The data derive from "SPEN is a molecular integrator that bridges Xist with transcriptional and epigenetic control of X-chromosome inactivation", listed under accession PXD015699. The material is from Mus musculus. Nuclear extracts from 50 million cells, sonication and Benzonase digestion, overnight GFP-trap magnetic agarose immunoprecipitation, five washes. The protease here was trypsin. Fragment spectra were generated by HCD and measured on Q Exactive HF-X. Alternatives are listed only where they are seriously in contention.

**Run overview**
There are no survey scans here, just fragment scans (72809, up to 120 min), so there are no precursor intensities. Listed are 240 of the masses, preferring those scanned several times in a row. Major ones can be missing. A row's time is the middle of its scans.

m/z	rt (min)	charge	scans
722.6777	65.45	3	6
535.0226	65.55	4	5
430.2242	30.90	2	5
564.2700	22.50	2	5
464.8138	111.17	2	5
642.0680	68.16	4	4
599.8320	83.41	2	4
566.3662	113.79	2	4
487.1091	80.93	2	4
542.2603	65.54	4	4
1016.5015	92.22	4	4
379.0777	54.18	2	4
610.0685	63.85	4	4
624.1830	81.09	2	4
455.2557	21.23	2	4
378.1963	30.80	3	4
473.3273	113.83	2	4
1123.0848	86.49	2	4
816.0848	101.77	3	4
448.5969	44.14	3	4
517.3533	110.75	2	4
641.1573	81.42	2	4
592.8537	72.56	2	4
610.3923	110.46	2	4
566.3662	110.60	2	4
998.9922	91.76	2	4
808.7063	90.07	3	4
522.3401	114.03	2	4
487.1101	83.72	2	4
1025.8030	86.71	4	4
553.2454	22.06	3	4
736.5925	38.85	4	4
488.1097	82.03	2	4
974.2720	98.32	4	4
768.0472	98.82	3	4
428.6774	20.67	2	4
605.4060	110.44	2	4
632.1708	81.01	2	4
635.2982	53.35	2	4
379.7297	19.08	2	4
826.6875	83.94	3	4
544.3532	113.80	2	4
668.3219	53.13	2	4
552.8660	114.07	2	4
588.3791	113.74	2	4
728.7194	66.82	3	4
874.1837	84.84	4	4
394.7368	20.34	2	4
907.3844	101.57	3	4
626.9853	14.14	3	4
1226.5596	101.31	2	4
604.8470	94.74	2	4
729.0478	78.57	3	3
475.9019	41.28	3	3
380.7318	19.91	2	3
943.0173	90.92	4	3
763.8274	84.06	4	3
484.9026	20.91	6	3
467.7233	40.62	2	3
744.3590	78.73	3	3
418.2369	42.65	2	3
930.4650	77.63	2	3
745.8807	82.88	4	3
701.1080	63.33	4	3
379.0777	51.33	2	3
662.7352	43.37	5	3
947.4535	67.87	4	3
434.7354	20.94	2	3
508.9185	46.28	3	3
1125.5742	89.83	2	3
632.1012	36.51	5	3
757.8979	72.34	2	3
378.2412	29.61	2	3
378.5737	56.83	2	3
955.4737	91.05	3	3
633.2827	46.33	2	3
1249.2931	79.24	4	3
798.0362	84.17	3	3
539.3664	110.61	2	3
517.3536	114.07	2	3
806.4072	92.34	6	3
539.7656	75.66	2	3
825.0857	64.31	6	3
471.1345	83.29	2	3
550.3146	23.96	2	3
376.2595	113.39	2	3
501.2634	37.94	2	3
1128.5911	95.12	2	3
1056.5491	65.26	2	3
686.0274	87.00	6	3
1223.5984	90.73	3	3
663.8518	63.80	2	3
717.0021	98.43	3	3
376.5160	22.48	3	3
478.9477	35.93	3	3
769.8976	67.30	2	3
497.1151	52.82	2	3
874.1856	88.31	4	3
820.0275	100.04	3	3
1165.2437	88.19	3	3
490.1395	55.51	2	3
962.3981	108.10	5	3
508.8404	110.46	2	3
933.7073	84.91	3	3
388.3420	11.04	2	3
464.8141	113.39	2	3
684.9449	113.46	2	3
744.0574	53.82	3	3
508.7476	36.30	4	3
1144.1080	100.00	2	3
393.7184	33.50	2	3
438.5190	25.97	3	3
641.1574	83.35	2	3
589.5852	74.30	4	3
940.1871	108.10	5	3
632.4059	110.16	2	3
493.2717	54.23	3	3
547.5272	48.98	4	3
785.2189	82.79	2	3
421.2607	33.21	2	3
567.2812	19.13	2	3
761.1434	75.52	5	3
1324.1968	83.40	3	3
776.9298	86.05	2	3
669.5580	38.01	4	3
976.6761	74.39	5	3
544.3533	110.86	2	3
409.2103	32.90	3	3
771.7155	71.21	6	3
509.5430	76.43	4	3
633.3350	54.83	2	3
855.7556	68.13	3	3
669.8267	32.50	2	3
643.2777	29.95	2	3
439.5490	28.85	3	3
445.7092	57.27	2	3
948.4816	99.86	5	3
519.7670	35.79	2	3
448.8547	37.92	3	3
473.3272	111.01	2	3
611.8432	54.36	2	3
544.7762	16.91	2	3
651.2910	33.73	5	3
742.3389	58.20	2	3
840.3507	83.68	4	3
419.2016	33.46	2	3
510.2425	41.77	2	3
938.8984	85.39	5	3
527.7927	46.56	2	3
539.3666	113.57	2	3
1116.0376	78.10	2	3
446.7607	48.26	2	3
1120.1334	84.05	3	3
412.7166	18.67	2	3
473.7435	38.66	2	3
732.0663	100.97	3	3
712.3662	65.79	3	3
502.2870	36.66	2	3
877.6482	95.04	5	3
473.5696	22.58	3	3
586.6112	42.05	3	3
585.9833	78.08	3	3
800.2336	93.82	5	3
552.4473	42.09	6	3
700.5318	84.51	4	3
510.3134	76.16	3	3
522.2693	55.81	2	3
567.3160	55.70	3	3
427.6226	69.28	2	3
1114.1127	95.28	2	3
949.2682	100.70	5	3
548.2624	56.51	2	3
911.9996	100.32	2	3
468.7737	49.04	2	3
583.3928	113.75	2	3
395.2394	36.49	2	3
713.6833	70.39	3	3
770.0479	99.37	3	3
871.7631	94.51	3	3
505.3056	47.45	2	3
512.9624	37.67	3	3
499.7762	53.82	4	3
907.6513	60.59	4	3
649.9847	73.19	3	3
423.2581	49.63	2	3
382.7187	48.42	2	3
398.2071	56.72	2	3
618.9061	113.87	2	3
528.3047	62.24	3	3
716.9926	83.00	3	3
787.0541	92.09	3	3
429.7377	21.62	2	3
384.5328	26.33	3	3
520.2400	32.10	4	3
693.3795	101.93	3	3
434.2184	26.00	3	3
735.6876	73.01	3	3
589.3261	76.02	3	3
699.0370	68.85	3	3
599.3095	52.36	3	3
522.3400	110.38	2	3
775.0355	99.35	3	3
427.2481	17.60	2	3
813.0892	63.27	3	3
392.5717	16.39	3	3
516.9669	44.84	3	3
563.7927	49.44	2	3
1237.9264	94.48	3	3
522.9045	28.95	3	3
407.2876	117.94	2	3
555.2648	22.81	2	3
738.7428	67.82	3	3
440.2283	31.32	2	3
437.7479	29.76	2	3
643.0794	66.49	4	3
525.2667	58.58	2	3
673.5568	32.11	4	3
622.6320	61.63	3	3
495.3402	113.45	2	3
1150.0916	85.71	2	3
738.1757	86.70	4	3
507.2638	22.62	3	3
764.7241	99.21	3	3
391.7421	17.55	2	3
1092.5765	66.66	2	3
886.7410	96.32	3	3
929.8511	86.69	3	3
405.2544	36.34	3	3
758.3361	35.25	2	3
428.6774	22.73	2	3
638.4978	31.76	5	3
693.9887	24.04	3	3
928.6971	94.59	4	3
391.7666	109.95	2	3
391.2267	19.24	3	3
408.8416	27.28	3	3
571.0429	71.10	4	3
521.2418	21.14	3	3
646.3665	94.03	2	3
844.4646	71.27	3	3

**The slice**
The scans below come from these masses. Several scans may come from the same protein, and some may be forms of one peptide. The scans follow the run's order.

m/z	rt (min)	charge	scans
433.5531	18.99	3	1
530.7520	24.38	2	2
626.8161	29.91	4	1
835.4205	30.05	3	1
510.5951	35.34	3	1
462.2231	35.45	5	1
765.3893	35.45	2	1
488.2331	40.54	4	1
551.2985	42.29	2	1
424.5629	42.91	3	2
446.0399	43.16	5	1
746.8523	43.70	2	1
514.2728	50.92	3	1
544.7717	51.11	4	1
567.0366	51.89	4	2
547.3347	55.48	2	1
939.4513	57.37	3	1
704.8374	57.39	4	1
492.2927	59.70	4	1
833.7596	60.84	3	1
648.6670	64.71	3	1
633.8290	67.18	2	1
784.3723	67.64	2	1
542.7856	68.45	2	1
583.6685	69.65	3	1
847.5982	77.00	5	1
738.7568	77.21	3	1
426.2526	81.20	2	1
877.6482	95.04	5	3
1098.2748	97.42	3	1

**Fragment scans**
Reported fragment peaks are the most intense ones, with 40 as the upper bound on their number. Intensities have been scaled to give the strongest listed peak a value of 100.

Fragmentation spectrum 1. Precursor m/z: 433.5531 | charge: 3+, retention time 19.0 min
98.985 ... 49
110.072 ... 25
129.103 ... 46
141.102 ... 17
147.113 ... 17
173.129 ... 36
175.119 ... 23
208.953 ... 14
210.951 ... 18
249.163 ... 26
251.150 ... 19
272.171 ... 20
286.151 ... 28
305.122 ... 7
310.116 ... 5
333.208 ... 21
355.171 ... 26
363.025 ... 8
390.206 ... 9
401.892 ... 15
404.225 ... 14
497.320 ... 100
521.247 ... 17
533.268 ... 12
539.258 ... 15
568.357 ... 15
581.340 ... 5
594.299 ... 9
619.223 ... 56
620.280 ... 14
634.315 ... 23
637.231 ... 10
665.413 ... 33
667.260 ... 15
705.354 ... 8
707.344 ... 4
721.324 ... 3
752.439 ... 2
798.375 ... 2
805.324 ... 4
Labelled peaks:
110.072  imm(H)
175.119  y1
251.150  b2
286.151  y2-17
404.225  y3
533.268  y4
594.299  b5
634.315  y5
705.354  y6
Suggested sequence: HLSQQATETQR [99%]

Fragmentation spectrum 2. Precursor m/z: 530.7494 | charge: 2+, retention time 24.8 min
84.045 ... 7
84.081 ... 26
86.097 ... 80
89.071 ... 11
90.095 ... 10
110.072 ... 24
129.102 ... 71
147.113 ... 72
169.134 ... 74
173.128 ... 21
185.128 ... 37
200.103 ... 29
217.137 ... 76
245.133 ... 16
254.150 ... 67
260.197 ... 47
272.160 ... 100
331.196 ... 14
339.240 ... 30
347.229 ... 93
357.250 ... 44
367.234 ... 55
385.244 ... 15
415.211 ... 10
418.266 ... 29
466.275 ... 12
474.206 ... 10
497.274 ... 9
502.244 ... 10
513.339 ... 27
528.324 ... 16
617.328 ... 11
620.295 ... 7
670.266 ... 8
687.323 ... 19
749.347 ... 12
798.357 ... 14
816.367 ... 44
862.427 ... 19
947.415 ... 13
Labelled peaks:
84.045  imm(E-18)
84.081  imm(K-17)
86.097  imm(L/I)
110.072  imm(H)
129.102  y1-18
147.113  y1
217.137  a2
245.133  b2
415.211  y3
474.206  y8^2
502.244  y4
687.323  y6
798.357  y7-18
816.367  y7
947.415  y8
Suggested sequence: LMENASHMK [99%]

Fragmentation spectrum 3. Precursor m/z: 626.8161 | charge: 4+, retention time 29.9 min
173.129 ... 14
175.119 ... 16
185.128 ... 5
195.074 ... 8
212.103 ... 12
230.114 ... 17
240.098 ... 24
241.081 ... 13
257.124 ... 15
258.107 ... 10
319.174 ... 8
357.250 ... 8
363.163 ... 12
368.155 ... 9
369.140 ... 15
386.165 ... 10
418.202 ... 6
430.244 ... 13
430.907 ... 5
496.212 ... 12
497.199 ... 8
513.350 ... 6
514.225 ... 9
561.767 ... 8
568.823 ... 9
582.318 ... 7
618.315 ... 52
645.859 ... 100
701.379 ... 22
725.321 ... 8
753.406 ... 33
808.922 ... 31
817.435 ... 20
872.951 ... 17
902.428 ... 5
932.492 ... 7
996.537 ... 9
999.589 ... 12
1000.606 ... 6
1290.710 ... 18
Labelled peaks:
230.114  a2
240.098  b2-18
241.081  b2-17
257.124  QQ internal
258.107  b2
357.250  y3
368.155  b3-18
369.140  b3-17
386.165  b3
430.907  y11^3
496.212  b4-18
497.199  b4-17
513.350  y4
514.225  b4
568.823  y9^2
645.859  y11^2
701.379  y12-17^2
725.321  b6-18
753.406  y13^2
808.922  y14-17^2
817.435  y14^2
872.951  y15-17^2
999.589  y8
1290.710  y11
Suggested sequence: QEQQQTQQSQPGHNQMLRPIK [99%]

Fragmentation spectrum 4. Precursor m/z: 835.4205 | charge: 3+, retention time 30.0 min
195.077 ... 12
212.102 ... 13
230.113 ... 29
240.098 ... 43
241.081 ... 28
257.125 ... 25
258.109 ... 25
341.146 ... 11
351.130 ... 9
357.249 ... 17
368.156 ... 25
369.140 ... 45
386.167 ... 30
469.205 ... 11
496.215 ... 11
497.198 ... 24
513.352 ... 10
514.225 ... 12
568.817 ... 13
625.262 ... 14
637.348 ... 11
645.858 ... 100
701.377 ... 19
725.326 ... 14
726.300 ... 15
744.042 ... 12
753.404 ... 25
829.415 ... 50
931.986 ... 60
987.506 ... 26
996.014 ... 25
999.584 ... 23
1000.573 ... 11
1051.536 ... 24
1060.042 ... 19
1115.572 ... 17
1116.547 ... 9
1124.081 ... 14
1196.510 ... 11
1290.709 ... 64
The same neutral mass as scan 3, in a different charge state and at about the same time. Recurring here: scan 3's b4, y3, y4, y8, y9^2, y11, y11^2 and y13^2.
Labelled peaks:
230.113  a2
240.098  b2-18
241.081  b2-17
257.125  QQ internal
258.109  b2
357.249  y3
368.156  b3-18
369.140  b3-17
386.167  b3
496.215  b4-18
497.198  b4-17
513.352  y4
514.225  b4
568.817  y9^2
625.262  b5-17
637.348  y11-17^2
645.858  y11^2
701.377  y12-17^2
725.326  b6-18
726.300  b6-17
753.404  y13^2
829.415  prec-18^3
931.986  y16^2
987.506  y17-17^2
996.014  y17^2
999.584  y8
1051.536  y18-17^2
1060.042  y18^2
1124.081  y19^2
1290.709  y11
Suggested sequence: QEQQQTQQSQPGHNQMLRPIK [99%]

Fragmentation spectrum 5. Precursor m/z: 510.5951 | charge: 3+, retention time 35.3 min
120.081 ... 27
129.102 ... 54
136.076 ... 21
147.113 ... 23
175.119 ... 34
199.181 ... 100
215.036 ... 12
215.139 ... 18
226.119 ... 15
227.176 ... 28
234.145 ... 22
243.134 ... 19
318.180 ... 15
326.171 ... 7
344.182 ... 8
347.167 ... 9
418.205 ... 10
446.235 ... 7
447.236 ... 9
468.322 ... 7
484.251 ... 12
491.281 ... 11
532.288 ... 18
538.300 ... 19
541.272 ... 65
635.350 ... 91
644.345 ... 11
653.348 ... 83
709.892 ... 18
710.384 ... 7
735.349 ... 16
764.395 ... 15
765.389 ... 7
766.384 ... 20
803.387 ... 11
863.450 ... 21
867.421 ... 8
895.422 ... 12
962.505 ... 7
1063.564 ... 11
Labelled peaks:
136.076  imm(Y)
175.119  y1
318.180  y5^2
484.251  b4
538.300  y4
541.272  b5
635.350  y5
764.395  y6
765.389  prec^2
766.384  b7
895.422  b8
Suggested sequence: REPTGPQEPSYLR [99%]

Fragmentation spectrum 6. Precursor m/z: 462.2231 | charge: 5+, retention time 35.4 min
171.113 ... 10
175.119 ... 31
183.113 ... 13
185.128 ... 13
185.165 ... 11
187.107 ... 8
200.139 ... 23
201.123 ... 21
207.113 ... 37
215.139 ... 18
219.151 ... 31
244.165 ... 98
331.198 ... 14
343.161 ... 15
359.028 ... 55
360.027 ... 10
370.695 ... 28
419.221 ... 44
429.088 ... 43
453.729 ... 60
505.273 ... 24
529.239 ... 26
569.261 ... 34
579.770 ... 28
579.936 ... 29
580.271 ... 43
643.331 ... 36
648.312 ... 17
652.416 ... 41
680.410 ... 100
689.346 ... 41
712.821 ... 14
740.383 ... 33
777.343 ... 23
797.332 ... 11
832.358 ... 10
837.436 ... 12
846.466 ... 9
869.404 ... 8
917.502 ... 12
Labelled peaks:
175.119  y1
453.729  y7^2
579.770  y9^2
579.936  y14^3
580.271  y14^3 13C
712.821  y11^2
777.343  y12^2
869.404  y14^2
Suggested sequence: GALNDVALEEHHDYPNRSNR [90%]

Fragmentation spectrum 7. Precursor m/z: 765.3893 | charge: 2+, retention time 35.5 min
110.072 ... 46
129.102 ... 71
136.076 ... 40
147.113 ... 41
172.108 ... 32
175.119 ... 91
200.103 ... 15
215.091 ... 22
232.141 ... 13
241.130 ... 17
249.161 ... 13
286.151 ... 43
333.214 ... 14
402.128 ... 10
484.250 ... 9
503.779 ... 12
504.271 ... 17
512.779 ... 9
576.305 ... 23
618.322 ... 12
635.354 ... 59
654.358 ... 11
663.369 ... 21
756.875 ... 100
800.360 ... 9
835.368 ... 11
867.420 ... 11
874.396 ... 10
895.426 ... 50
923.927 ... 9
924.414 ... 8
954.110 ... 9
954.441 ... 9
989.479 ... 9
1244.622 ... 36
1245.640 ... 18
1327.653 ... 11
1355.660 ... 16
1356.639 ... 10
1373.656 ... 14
The same neutral mass as scan 5, in a different charge state and at about the same time. The peaks in common include that scan's b4, b8, y1 and y5.
Labelled peaks:
136.076  imm(Y)
175.119  y1
286.151  b2
484.250  b4
618.322  y5-17
635.354  y5
756.875  prec-17^2
895.426  b8
1244.622  y11
1355.660  b12
1356.639  y12-17
1373.656  y12
Suggested sequence: REPTGPQEPSYLR [90%]

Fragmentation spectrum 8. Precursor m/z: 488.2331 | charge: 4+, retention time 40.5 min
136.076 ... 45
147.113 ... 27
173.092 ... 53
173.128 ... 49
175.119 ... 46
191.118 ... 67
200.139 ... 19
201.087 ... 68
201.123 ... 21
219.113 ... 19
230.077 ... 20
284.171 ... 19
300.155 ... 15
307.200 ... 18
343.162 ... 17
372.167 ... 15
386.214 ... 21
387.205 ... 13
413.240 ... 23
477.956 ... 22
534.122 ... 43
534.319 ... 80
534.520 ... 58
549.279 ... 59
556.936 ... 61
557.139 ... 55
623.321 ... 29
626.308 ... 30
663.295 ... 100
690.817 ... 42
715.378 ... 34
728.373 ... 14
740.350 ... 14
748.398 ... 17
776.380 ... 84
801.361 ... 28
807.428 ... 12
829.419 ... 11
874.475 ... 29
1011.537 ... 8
Labelled peaks:
136.076  imm(Y)
175.119  y1
343.162  LND internal
386.214  y3
413.240  VALE internal
549.279  y4
690.817  y11^2
740.350  y12^2
801.361  y6
Suggested sequence: GALNDVALEEHHDYPNR [90%]

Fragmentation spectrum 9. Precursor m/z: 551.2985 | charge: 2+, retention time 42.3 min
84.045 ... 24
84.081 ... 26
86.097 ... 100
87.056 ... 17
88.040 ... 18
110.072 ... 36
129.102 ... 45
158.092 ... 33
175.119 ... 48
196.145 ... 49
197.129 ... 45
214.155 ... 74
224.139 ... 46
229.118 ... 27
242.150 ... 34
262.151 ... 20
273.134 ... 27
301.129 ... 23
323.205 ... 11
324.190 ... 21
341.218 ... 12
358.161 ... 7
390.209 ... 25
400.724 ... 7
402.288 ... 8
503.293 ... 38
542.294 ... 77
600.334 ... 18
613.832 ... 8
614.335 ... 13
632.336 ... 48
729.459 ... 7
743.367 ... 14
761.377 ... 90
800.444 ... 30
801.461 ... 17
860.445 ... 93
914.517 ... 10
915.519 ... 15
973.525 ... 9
Labelled peaks:
84.045  imm(E-18)
86.097  imm(L/I)
158.092  y1-17
175.119  y1
214.155  a2
224.139  b2-18
229.118  VE internal
242.150  b2
262.151  y2
323.205  b3-18
324.190  b3-17
341.218  b3
358.161  VEE internal
390.209  y3
503.293  y4
542.294  prec-18^2
632.336  y5
743.367  y6-18
761.377  y6
860.445  y7
973.525  y8
Suggested sequence: QLVEELQSR [99%]

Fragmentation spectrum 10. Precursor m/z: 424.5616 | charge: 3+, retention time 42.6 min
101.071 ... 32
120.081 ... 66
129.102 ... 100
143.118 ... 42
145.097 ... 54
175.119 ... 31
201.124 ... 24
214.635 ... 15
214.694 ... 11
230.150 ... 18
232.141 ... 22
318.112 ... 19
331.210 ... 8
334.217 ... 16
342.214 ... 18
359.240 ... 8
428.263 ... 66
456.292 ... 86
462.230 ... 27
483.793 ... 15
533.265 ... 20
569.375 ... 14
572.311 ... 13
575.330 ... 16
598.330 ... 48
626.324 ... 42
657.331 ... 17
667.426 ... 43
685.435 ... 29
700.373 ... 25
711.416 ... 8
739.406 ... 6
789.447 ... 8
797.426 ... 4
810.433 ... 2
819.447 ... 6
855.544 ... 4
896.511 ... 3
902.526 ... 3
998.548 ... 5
Labelled peaks:
175.119  y1
232.141  y2
462.230  y4
533.265  y5
626.324  b6
739.406  b7
810.433  b8
Suggested sequence: GRSPLDLATEGR [90%]
Probably mixed in: VLRDNIQGITKPAIR (4+, m/z 424.26): y3 359.240, y4 456.292, b5 598.330, y6 685.435, b6 711.416, y8 855.544

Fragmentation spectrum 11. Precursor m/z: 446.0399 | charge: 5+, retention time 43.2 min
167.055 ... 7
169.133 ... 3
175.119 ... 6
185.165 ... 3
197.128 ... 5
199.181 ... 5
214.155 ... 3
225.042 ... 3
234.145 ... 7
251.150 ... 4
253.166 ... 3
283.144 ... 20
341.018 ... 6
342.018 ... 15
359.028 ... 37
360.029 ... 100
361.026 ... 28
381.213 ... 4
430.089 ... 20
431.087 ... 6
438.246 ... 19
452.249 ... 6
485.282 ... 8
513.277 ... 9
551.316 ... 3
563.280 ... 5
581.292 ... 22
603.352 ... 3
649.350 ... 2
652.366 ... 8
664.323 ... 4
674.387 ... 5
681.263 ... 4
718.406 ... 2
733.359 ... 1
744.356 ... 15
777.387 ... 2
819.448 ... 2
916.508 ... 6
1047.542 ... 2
Labelled peaks:
253.166  b2-17
485.282  a4
513.277  b4
649.350  y11^2
718.406  y6
733.359  b6
819.448  y7
916.508  y8
1047.542  y9
Suggested sequence: LRNEYGPVLHMPTSKENLK [90%]
Probably mixed in: FYEAFSK (2+, m/z 446.22): y2 234.145, y3 381.213, y4 452.249, y5 581.292, y6 744.356

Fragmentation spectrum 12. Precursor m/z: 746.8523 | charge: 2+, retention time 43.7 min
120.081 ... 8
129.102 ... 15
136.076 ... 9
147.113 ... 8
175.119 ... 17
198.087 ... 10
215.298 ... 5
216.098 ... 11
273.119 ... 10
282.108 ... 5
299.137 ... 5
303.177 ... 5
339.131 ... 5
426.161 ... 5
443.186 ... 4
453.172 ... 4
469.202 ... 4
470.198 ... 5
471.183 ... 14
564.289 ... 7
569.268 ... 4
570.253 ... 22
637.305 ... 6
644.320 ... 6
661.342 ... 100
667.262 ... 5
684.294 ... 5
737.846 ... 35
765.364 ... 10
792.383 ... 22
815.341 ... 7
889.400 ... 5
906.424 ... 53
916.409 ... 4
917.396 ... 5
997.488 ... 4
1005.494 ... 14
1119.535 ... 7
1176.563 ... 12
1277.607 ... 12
Labelled peaks:
120.081  imm(F)
175.119  y1
198.087  b2-18
216.098  b2
273.119  TGN internal
299.137  b3-18
303.177  y2
470.198  b5-18
471.183  b5-17
564.289  y5
569.268  b6-18
570.253  b6-17
644.320  y6-17
661.342  y6
684.294  b7-17
737.846  prec-18^2
792.383  y7
815.341  b8-17
889.400  y8-17
906.424  y8
1005.494  y9
1119.535  y10
1176.563  y11
1277.607  y12
Suggested sequence: QSTGNVNMPGGFQR [99%]

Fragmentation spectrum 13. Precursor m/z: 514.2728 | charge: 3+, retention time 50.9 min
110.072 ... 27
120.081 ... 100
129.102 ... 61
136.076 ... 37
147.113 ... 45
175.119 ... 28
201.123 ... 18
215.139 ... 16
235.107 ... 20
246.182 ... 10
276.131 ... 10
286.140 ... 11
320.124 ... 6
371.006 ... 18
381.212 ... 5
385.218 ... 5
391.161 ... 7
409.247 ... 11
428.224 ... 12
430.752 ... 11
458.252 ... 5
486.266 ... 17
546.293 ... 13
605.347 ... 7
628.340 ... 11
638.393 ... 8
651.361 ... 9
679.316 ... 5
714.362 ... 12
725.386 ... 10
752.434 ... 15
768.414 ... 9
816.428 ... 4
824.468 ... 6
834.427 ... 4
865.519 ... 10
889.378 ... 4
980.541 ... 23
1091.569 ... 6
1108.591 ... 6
Labelled peaks:
120.081  imm(F)
129.102  y1-18
136.076  imm(Y)
147.113  y1
246.182  y2
286.140  b3
320.124  GDF internal
391.161  DFQ internal
409.247  y3
546.293  y9-17^2
628.340  y10^2
638.393  y5
714.362  y12^2
752.434  y6
865.519  y7
980.541  y8
1091.569  y9-17
1108.591  y9
Suggested sequence: LGDFQDLNTKYVK [99%]

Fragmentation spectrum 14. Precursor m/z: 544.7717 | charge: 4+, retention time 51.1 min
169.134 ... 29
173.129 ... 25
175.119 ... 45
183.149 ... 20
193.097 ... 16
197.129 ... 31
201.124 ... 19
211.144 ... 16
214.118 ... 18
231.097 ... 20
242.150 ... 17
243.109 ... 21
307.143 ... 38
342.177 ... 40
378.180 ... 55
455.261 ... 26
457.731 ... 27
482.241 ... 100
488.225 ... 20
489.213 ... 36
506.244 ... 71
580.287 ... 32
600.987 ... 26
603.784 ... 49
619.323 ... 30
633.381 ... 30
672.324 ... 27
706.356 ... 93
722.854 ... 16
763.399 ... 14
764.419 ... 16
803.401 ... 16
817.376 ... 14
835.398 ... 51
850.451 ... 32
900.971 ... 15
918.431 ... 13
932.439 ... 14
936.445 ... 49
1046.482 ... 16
Labelled peaks:
175.119  y1
580.287  y10^2
803.401  y7
918.431  b8
932.439  y8
1046.482  y9
Suggested sequence: NYNGVEIQVLNEQEGEKGR [90%]

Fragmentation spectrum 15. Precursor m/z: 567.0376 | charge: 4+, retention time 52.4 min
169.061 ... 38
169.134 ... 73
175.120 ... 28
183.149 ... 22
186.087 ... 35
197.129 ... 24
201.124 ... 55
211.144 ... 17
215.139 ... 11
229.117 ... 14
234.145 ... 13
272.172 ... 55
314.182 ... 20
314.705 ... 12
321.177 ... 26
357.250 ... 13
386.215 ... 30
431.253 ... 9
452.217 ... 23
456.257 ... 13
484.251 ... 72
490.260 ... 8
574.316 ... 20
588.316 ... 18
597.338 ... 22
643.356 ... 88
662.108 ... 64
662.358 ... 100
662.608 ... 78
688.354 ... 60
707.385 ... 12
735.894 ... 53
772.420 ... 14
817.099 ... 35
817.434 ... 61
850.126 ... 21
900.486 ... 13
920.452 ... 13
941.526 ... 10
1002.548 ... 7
Labelled peaks:
201.124  a2
229.117  b2
234.145  y2
321.177  y3
452.217  y4
688.354  b13^2
1002.548  b9
Suggested sequence: DISLHSVLHSQTGPVNQMSSK [90%]

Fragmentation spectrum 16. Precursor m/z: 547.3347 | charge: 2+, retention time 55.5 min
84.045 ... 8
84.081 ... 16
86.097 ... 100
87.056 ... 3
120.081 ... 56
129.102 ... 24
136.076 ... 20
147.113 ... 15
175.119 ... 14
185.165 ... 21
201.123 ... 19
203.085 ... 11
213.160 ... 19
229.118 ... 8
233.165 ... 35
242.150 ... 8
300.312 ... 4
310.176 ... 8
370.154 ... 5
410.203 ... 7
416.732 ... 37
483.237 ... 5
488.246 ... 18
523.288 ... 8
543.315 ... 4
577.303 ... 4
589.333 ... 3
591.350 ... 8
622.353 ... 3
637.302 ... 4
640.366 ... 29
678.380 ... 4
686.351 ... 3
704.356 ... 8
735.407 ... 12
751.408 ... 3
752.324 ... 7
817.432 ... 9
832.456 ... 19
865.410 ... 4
Labelled peaks:
84.045  imm(E-18)
84.081  imm(K-17)
86.097  imm(L/I)
129.102  y1-18
147.113  y1
185.165  a2
213.160  b2
543.315  y5
622.353  y6-18
640.366  y6
751.408  y7-17
Suggested sequence: LVLQPPLEGK [90%]

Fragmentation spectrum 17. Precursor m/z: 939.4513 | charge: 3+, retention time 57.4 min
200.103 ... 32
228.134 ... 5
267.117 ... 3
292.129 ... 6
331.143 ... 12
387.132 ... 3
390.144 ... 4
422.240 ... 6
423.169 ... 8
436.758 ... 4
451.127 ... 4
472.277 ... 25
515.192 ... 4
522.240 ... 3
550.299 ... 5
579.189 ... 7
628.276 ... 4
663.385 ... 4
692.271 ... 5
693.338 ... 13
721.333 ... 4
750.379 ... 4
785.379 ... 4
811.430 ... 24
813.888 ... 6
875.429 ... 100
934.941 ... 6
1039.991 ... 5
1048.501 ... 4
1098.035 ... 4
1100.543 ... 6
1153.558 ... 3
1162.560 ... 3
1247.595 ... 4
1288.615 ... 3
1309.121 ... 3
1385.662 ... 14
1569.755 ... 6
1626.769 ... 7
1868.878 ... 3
Labelled peaks:
200.103  b2
228.134  QV internal
292.129  YQ internal
331.143  b3
422.240  y3
423.169  QMY internal
522.240  MYQV internal
550.299  y4
663.385  y5
693.338  y12^2
721.333  b6
785.379  y14^2
813.888  y15^2
934.941  y17^2
1039.991  y19-17^2
1048.501  y19^2
1098.035  y20^2
1100.543  y9
1153.558  y21-17^2
1247.595  b11
1288.615  y11
1309.121  y23^2
1385.662  y12
1569.755  y14
1626.769  y15
1868.878  y17
Suggested sequence: AQMYQVQVNQGPSPGMGDQHLQFQK [90%]

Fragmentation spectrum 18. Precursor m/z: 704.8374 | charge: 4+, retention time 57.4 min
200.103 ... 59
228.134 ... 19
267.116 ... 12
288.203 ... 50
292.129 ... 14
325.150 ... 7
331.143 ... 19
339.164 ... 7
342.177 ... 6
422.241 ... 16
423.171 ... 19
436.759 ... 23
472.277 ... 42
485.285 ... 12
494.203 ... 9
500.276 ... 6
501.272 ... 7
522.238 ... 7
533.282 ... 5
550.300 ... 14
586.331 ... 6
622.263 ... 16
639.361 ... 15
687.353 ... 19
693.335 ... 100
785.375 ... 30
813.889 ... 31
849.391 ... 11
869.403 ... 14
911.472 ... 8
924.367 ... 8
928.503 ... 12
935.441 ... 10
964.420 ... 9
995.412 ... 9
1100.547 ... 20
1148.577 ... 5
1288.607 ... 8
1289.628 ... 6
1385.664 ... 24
Same neutral mass as scan 17, in a different charge state and at about the same time. Shared peaks include that scan's y3, y4, y9, y11, y12, y12^2, y14^2 and y15^2.
Labelled peaks:
200.103  b2
228.134  QV internal
292.129  YQ internal
331.143  b3
339.164  GPSP internal
342.177  QVN internal
422.241  y3
423.171  QMY internal
494.203  b4
522.238  MYQV internal
550.300  y4
622.263  b5
693.335  y12^2
785.375  y14^2
813.889  y15^2
849.391  b7
869.403  y16-17^2
911.472  y7-17
928.503  y7
1100.547  y9
1288.607  y11
1385.664  y12
Suggested sequence: AQMYQVQVNQGPSPGMGDQHLQFQK [99%]

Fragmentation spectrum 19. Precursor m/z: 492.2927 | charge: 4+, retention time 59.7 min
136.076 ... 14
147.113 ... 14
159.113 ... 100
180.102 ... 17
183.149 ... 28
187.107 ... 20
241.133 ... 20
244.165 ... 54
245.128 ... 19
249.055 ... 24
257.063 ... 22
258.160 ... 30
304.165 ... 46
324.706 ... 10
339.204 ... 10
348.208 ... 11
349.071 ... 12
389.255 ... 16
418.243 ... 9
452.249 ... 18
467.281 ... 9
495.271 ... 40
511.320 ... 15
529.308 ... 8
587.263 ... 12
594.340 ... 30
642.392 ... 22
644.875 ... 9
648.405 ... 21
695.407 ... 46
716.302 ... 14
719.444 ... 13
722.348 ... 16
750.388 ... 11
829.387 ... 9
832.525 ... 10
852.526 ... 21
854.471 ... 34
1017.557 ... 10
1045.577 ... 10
Labelled peaks:
136.076  imm(Y)
147.113  y1
324.706  y5^2
648.405  y5
719.444  y6
750.388  b7
832.525  y7
Suggested sequence: LGSHLQNLATVIAPIYKK [90%]

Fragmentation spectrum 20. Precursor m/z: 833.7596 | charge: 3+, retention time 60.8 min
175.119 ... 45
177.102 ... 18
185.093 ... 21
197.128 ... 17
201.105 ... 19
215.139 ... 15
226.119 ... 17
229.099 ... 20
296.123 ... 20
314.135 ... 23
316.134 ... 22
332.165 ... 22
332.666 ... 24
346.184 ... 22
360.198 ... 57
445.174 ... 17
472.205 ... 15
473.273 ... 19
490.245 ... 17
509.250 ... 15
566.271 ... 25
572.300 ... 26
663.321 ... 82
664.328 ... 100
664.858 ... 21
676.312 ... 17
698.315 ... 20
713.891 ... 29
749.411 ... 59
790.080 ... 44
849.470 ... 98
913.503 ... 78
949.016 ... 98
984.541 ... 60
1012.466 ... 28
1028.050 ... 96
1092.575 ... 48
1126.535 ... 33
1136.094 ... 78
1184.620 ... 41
Labelled peaks:
175.119  y1
185.093  PS internal
201.105  a2
229.099  b2
296.123  PSE-18 internal
314.135  PSE internal
316.134  b3
360.198  y3
445.174  b4
472.205  PSESA internal
572.300  y10^2
713.891  y13^2
749.411  y14^2
790.080  y23^3
849.470  y16^2
913.503  y17^2
949.016  y18^2
984.541  y19^2
1028.050  y20^2
1092.575  y21^2
1136.094  y22^2
1184.620  y23^2
Suggested sequence: MPSESAAQSLAVALPSQTRVDANR [99%]
Probably mixed in: GFGDGYNGYGGGPGGGNFGGSPGYGGGR (3+, m/z 832.35): y4 346.184, y5 509.250, y6 566.271, y7 663.321

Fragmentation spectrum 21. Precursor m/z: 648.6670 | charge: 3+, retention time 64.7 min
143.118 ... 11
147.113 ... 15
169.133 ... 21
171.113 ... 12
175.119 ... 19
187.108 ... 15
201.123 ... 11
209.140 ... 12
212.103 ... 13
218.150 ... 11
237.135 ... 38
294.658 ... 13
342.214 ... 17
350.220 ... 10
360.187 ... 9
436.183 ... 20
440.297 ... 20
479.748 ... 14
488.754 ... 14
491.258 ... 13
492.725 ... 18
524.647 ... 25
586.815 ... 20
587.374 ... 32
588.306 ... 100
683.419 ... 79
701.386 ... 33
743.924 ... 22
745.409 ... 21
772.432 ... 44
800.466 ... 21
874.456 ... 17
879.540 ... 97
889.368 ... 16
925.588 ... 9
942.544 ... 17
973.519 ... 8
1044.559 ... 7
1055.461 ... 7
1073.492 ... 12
Labelled peaks:
175.119  y1
294.658  y5^2
491.258  y4
588.306  y5
701.386  y6
772.432  y7
889.368  b9
942.544  y9
1073.492  b11
Suggested sequence: MPSESAAQSLAVALPSQTR [90%]
Probably mixed in: HVMTLHVSALTQTQAVEGEIDLAK (4+, m/z 648.59): y1 147.113, y2 218.150, b2 237.135, y7 745.409, y8 874.456, y9 973.519, y10 1044.559

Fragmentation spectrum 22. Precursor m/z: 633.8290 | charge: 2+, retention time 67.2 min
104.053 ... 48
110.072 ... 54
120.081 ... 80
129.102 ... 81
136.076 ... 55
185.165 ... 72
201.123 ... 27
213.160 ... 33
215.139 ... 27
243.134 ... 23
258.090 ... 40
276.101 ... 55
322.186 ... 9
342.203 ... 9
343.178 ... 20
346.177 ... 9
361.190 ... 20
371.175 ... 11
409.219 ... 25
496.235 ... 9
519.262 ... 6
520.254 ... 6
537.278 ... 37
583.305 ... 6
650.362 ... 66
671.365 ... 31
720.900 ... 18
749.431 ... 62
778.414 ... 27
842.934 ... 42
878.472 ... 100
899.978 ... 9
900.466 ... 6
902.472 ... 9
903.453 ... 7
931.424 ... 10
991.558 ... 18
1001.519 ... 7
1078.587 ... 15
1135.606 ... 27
Labelled peaks:
104.053  imm(M)
120.081  imm(F)
185.165  VL-28 internal
201.123  SI internal
213.160  VL internal
215.139  IE-28 internal
243.134  IE internal
258.090  b3-18
276.101  b3
322.186  y2
342.203  IEV internal
371.175  b4-18
409.219  y3
519.262  y4-18
520.254  y4-17
537.278  y4
650.362  y5
749.431  y6
878.472  y7
991.558  y8
1078.587  y9
1135.606  y10
Suggested sequence: MGSIEVLQSFR [99%]

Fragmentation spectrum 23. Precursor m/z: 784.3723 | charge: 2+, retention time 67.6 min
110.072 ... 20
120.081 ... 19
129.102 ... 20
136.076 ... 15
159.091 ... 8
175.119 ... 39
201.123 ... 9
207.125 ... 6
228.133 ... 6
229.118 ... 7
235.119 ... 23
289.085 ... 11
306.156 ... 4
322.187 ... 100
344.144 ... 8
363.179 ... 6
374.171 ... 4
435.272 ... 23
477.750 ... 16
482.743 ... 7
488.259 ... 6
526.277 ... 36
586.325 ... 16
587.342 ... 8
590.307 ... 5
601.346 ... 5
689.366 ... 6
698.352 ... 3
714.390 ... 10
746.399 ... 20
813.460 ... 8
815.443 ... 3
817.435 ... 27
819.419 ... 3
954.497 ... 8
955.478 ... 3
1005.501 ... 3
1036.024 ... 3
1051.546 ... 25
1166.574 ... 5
Labelled peaks:
110.072  imm(H)
175.119  y1
201.123  DL-28 internal
207.125  PH-28 internal
228.133  VQ internal
229.118  DL internal
235.119  PH internal
289.085  b2
306.156  y2
344.144  DLD internal
363.179  y3
374.171  a3
477.750  y9^2
526.277  y10^2
590.307  y5
746.399  y7
817.435  y8
954.497  y9
1051.546  y10
1166.574  y11
Suggested sequence: (+42.01)-MDLDPHAGVQVGMR [99%]

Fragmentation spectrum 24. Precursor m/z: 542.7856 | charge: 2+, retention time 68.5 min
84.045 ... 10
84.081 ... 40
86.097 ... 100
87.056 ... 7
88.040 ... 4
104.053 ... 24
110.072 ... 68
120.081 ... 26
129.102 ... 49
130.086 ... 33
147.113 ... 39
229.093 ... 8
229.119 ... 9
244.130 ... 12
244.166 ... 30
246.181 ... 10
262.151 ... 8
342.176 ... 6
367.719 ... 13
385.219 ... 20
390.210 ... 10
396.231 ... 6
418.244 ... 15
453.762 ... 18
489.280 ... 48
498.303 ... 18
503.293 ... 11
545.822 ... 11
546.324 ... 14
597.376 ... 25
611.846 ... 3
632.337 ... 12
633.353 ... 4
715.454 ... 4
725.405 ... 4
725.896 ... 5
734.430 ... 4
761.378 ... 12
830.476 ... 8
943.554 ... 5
Against scan 9, this peptide measures about 17.03 Da lighter. The peaks in common include that scan's y2, y3, y4, y5 and y6.
Labelled peaks:
84.045  a1
86.097  imm(L/I)
262.151  y2
390.210  y3
503.293  y4
632.337  y5
761.378  y6
Suggested sequence: (-17.03)-QLVEELQSR [99%]

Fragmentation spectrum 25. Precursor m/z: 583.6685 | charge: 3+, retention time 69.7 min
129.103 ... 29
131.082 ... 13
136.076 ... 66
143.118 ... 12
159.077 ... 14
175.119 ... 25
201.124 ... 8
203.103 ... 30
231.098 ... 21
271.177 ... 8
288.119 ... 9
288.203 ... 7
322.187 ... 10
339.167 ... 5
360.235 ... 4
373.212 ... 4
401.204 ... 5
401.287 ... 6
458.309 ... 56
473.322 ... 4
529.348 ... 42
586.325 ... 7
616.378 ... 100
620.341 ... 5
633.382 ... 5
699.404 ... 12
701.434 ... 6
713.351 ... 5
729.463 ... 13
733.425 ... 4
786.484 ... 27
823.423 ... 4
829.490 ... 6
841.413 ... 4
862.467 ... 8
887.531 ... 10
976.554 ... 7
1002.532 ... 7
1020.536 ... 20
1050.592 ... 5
Labelled peaks:
131.082  TG-28 internal
136.076  imm(Y)
159.077  TG internal
175.119  y1
201.124  LS internal
203.103  a2
231.098  b2
271.177  y2-17
288.119  b3
288.203  y2
401.204  b4
401.287  y3
458.309  y4
529.348  y5
586.325  b6
616.378  y6
699.404  b7
729.463  y7
786.484  y8
862.467  b8
887.531  y9
1002.532  b10-18
1020.536  b10
1050.592  y10
Suggested sequence: TEGLKGIYTGLSAGLLR [99%]

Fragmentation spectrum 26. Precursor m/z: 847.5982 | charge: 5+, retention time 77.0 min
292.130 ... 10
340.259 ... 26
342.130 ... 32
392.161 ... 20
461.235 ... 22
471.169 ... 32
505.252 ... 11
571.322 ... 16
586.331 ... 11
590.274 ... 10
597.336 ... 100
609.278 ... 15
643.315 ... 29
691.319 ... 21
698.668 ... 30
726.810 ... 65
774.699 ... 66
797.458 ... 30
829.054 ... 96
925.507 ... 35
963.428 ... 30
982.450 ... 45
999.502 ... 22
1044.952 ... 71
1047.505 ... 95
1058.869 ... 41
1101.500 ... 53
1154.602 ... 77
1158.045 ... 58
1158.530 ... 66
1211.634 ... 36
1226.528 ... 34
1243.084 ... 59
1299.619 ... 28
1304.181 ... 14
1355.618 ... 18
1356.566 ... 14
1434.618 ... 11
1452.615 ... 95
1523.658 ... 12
Labelled peaks:
292.130  FGS internal
342.130  PED internal
392.161  b7-17^2
461.235  y4
505.252  LPMY internal
590.274  y5
691.319  y6
698.668  b18^3
726.810  y13^2
774.699  b20^3
829.054  b21^3
982.450  y9
999.502  b9
1047.505  b18^2
1226.528  y11
1243.084  b21^2
1299.619  b22^2
1434.618  y13-18
1452.615  y13
1523.658  y14
Suggested sequence: EDNREVGAKPEDEQFHVLPMYIIAPEDEFGSTEGQEK [90%]

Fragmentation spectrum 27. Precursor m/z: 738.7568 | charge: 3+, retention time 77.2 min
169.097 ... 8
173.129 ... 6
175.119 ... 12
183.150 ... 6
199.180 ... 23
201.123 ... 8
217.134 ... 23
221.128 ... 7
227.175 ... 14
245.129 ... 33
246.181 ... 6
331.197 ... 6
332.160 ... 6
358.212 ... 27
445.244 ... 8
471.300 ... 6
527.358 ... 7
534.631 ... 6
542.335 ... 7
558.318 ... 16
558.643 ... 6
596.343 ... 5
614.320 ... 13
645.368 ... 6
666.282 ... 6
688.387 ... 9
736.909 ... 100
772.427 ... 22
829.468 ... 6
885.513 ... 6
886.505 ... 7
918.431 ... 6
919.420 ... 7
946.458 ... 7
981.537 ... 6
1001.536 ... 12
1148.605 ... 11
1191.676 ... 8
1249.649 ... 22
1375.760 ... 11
Labelled peaks:
169.097  AP internal
173.129  a2
199.180  LI-28 internal
201.123  b2
217.134  PF-28 internal
227.175  LI internal
245.129  PF internal
246.181  y2
332.160  SPF internal
358.212  PFL internal
445.244  b4
471.300  PFLI internal
527.358  y5
542.335  PFLIA internal
596.343  y11^2
688.387  y13^2
736.909  y14^2
772.427  y15^2
885.513  y17^2
981.537  y9
1191.676  y11
1375.760  y13
Suggested sequence: LSPFLIAPPSPISHTEPLAVK [99%]

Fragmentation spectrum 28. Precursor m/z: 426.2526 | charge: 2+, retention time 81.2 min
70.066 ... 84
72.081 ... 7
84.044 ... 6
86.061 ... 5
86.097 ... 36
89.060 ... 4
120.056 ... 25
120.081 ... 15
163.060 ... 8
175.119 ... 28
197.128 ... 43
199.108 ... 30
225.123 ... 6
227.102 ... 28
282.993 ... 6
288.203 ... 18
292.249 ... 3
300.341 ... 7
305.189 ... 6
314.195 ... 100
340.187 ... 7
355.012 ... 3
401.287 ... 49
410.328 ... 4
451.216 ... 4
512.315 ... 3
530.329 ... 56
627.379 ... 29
Labelled peaks:
70.066  imm(P)
84.044  a1
86.097  imm(L/I)
175.119  y1
197.128  a2
199.108  PE-28 internal
225.123  b2
227.102  PE internal
288.203  y2
305.189  y5-18^2
314.195  y5^2
340.187  LPE internal
401.287  y3
451.216  b4
512.315  y4-18
530.329  y4
627.379  y5
Suggested sequence: (-17.03)-QLPELIR [90%]; or (-17.03)-QLPEILR [5%]
The I/L forms fit the peaks equally well.

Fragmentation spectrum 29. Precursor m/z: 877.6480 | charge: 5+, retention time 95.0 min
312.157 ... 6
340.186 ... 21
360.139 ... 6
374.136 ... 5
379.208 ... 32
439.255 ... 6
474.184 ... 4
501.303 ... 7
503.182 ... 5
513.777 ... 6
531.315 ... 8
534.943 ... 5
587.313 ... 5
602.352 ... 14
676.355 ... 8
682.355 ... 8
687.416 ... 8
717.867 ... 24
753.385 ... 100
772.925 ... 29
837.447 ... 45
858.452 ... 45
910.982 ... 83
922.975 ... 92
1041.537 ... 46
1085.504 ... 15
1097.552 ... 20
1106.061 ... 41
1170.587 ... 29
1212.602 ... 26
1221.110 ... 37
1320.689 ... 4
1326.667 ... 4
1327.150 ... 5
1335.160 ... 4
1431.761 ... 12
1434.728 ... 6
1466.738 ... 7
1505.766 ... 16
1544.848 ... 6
Labelled peaks: -
Suggested sequence: no reliable match

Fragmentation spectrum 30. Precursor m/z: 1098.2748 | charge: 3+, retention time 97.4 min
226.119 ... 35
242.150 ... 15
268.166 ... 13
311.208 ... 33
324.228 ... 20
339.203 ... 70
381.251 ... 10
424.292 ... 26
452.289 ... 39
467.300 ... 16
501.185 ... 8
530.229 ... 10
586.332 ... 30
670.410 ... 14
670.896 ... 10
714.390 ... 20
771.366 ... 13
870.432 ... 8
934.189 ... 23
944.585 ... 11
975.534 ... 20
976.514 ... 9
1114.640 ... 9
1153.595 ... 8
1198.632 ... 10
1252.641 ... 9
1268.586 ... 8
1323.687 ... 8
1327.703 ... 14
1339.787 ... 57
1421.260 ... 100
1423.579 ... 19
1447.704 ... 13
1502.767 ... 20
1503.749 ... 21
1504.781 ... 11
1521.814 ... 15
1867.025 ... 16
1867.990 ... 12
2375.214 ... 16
Labelled peaks:
226.119  b3
242.150  VAA internal
268.166  PVA internal
311.208  a4
324.228  PII internal
339.203  b4
381.251  IPVA internal
424.292  a5
452.289  b5
467.300  PVAAK internal
944.585  y8
1339.787  y12
1421.260  y28^2
1867.025  y17
2375.214  y23
Suggested sequence: GAPIIPVAAKPGGPEAPETEAPQGISELIELLK [60%]

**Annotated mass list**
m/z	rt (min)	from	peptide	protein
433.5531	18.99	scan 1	HLSQQATETQR	Tet2
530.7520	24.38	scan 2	LMENASHMK	Tet2
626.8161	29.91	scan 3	QEQQQTQQSQPGHNQMLRPIK	Tet2
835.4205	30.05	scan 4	QEQQQTQQSQPGHNQMLRPIK	Tet2
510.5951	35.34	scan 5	REPTGPQEPSYLR	Tet2
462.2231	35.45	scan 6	GALNDVALEEHHDYPNRSNR	Tet2
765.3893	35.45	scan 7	REPTGPQEPSYLR	Tet2
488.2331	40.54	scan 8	GALNDVALEEHHDYPNR	Tet2
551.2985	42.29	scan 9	QLVEELQSR	Mib2
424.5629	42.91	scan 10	GRSPLDLATEGR	Mib2
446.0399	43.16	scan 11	LRNEYGPVLHMPTSKENLK	Plrg1
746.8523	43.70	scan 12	QSTGNVNMPGGFQR	Tet2
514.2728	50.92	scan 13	LGDFQDLNTKYVK	Tfcp2l1
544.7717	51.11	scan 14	NYNGVEIQVLNEQEGEKGR	Tet2
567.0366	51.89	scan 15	DISLHSVLHSQTGPVNQMSSK	Tet2
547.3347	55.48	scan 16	LVLQPPLEGK	Tet2
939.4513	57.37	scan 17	AQMYQVQVNQGPSPGMGDQHLQFQK	Tet2
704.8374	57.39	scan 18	AQMYQVQVNQGPSPGMGDQHLQFQK	Tet2
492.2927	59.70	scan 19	LGSHLQNLATVIAPIYKK	Tet2
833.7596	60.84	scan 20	MPSESAAQSLAVALPSQTRVDANR	Plrg1
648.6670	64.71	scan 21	MPSESAAQSLAVALPSQTR	Plrg1
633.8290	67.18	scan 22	MGSIEVLQSFR	Tet2
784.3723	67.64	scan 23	(+42.01)-MDLDPHAGVQVGMR	Mib2
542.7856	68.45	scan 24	(-17.03)-QLVEELQSR	Mib2
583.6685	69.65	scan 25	TEGLKGIYTGLSAGLLR	Slc25a11
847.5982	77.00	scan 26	EDNREVGAKPEDEQFHVLPMYIIAPEDEFGSTEGQEK	Tet2
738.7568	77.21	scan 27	LSPFLIAPPSPISHTEPLAVK	Tet2
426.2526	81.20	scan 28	(-17.03)-QLPELIR	Tymp (or a close relative)
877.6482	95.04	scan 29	unknown	-
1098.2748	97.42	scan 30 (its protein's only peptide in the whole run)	GAPIIPVAAKPGGPEAPETEAPQGISELIELLK (uncertain)	Eefsec, if the peptide is right (rests on one peptide)

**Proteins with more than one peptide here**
- Scans 1, 2, 3, 4, 5, 6, 7, 8, 12, 14, 15, 16, 17, 18, 19, 22, 26 and 27: 15 peptides of Methylcytosine dioxygenase TET2 (Tet2, Q4JK59). These scans cover residues 14-34, 167-185, 392-421, 543-577, 591-615, 654-664, 907-927, 1235-1252, 1314-1350, 1354-1364, 1417-1425 and 1864-1876 of its 1912 residues.
- Scans 9, 10, 23 and 24: 3 peptides of E3 ubiquitin-protein ligase MIB2 (Mib2, Q8R516). These scans cover residues 1-14, 786-797 and 911-919 of its 973 residues.
- Scans 11, 20 and 21: 3 peptides of Pleiotropic regulator 1 (Plrg1, Q922V4). These scans cover residues 48-66 and 117-140 of its 513 residues.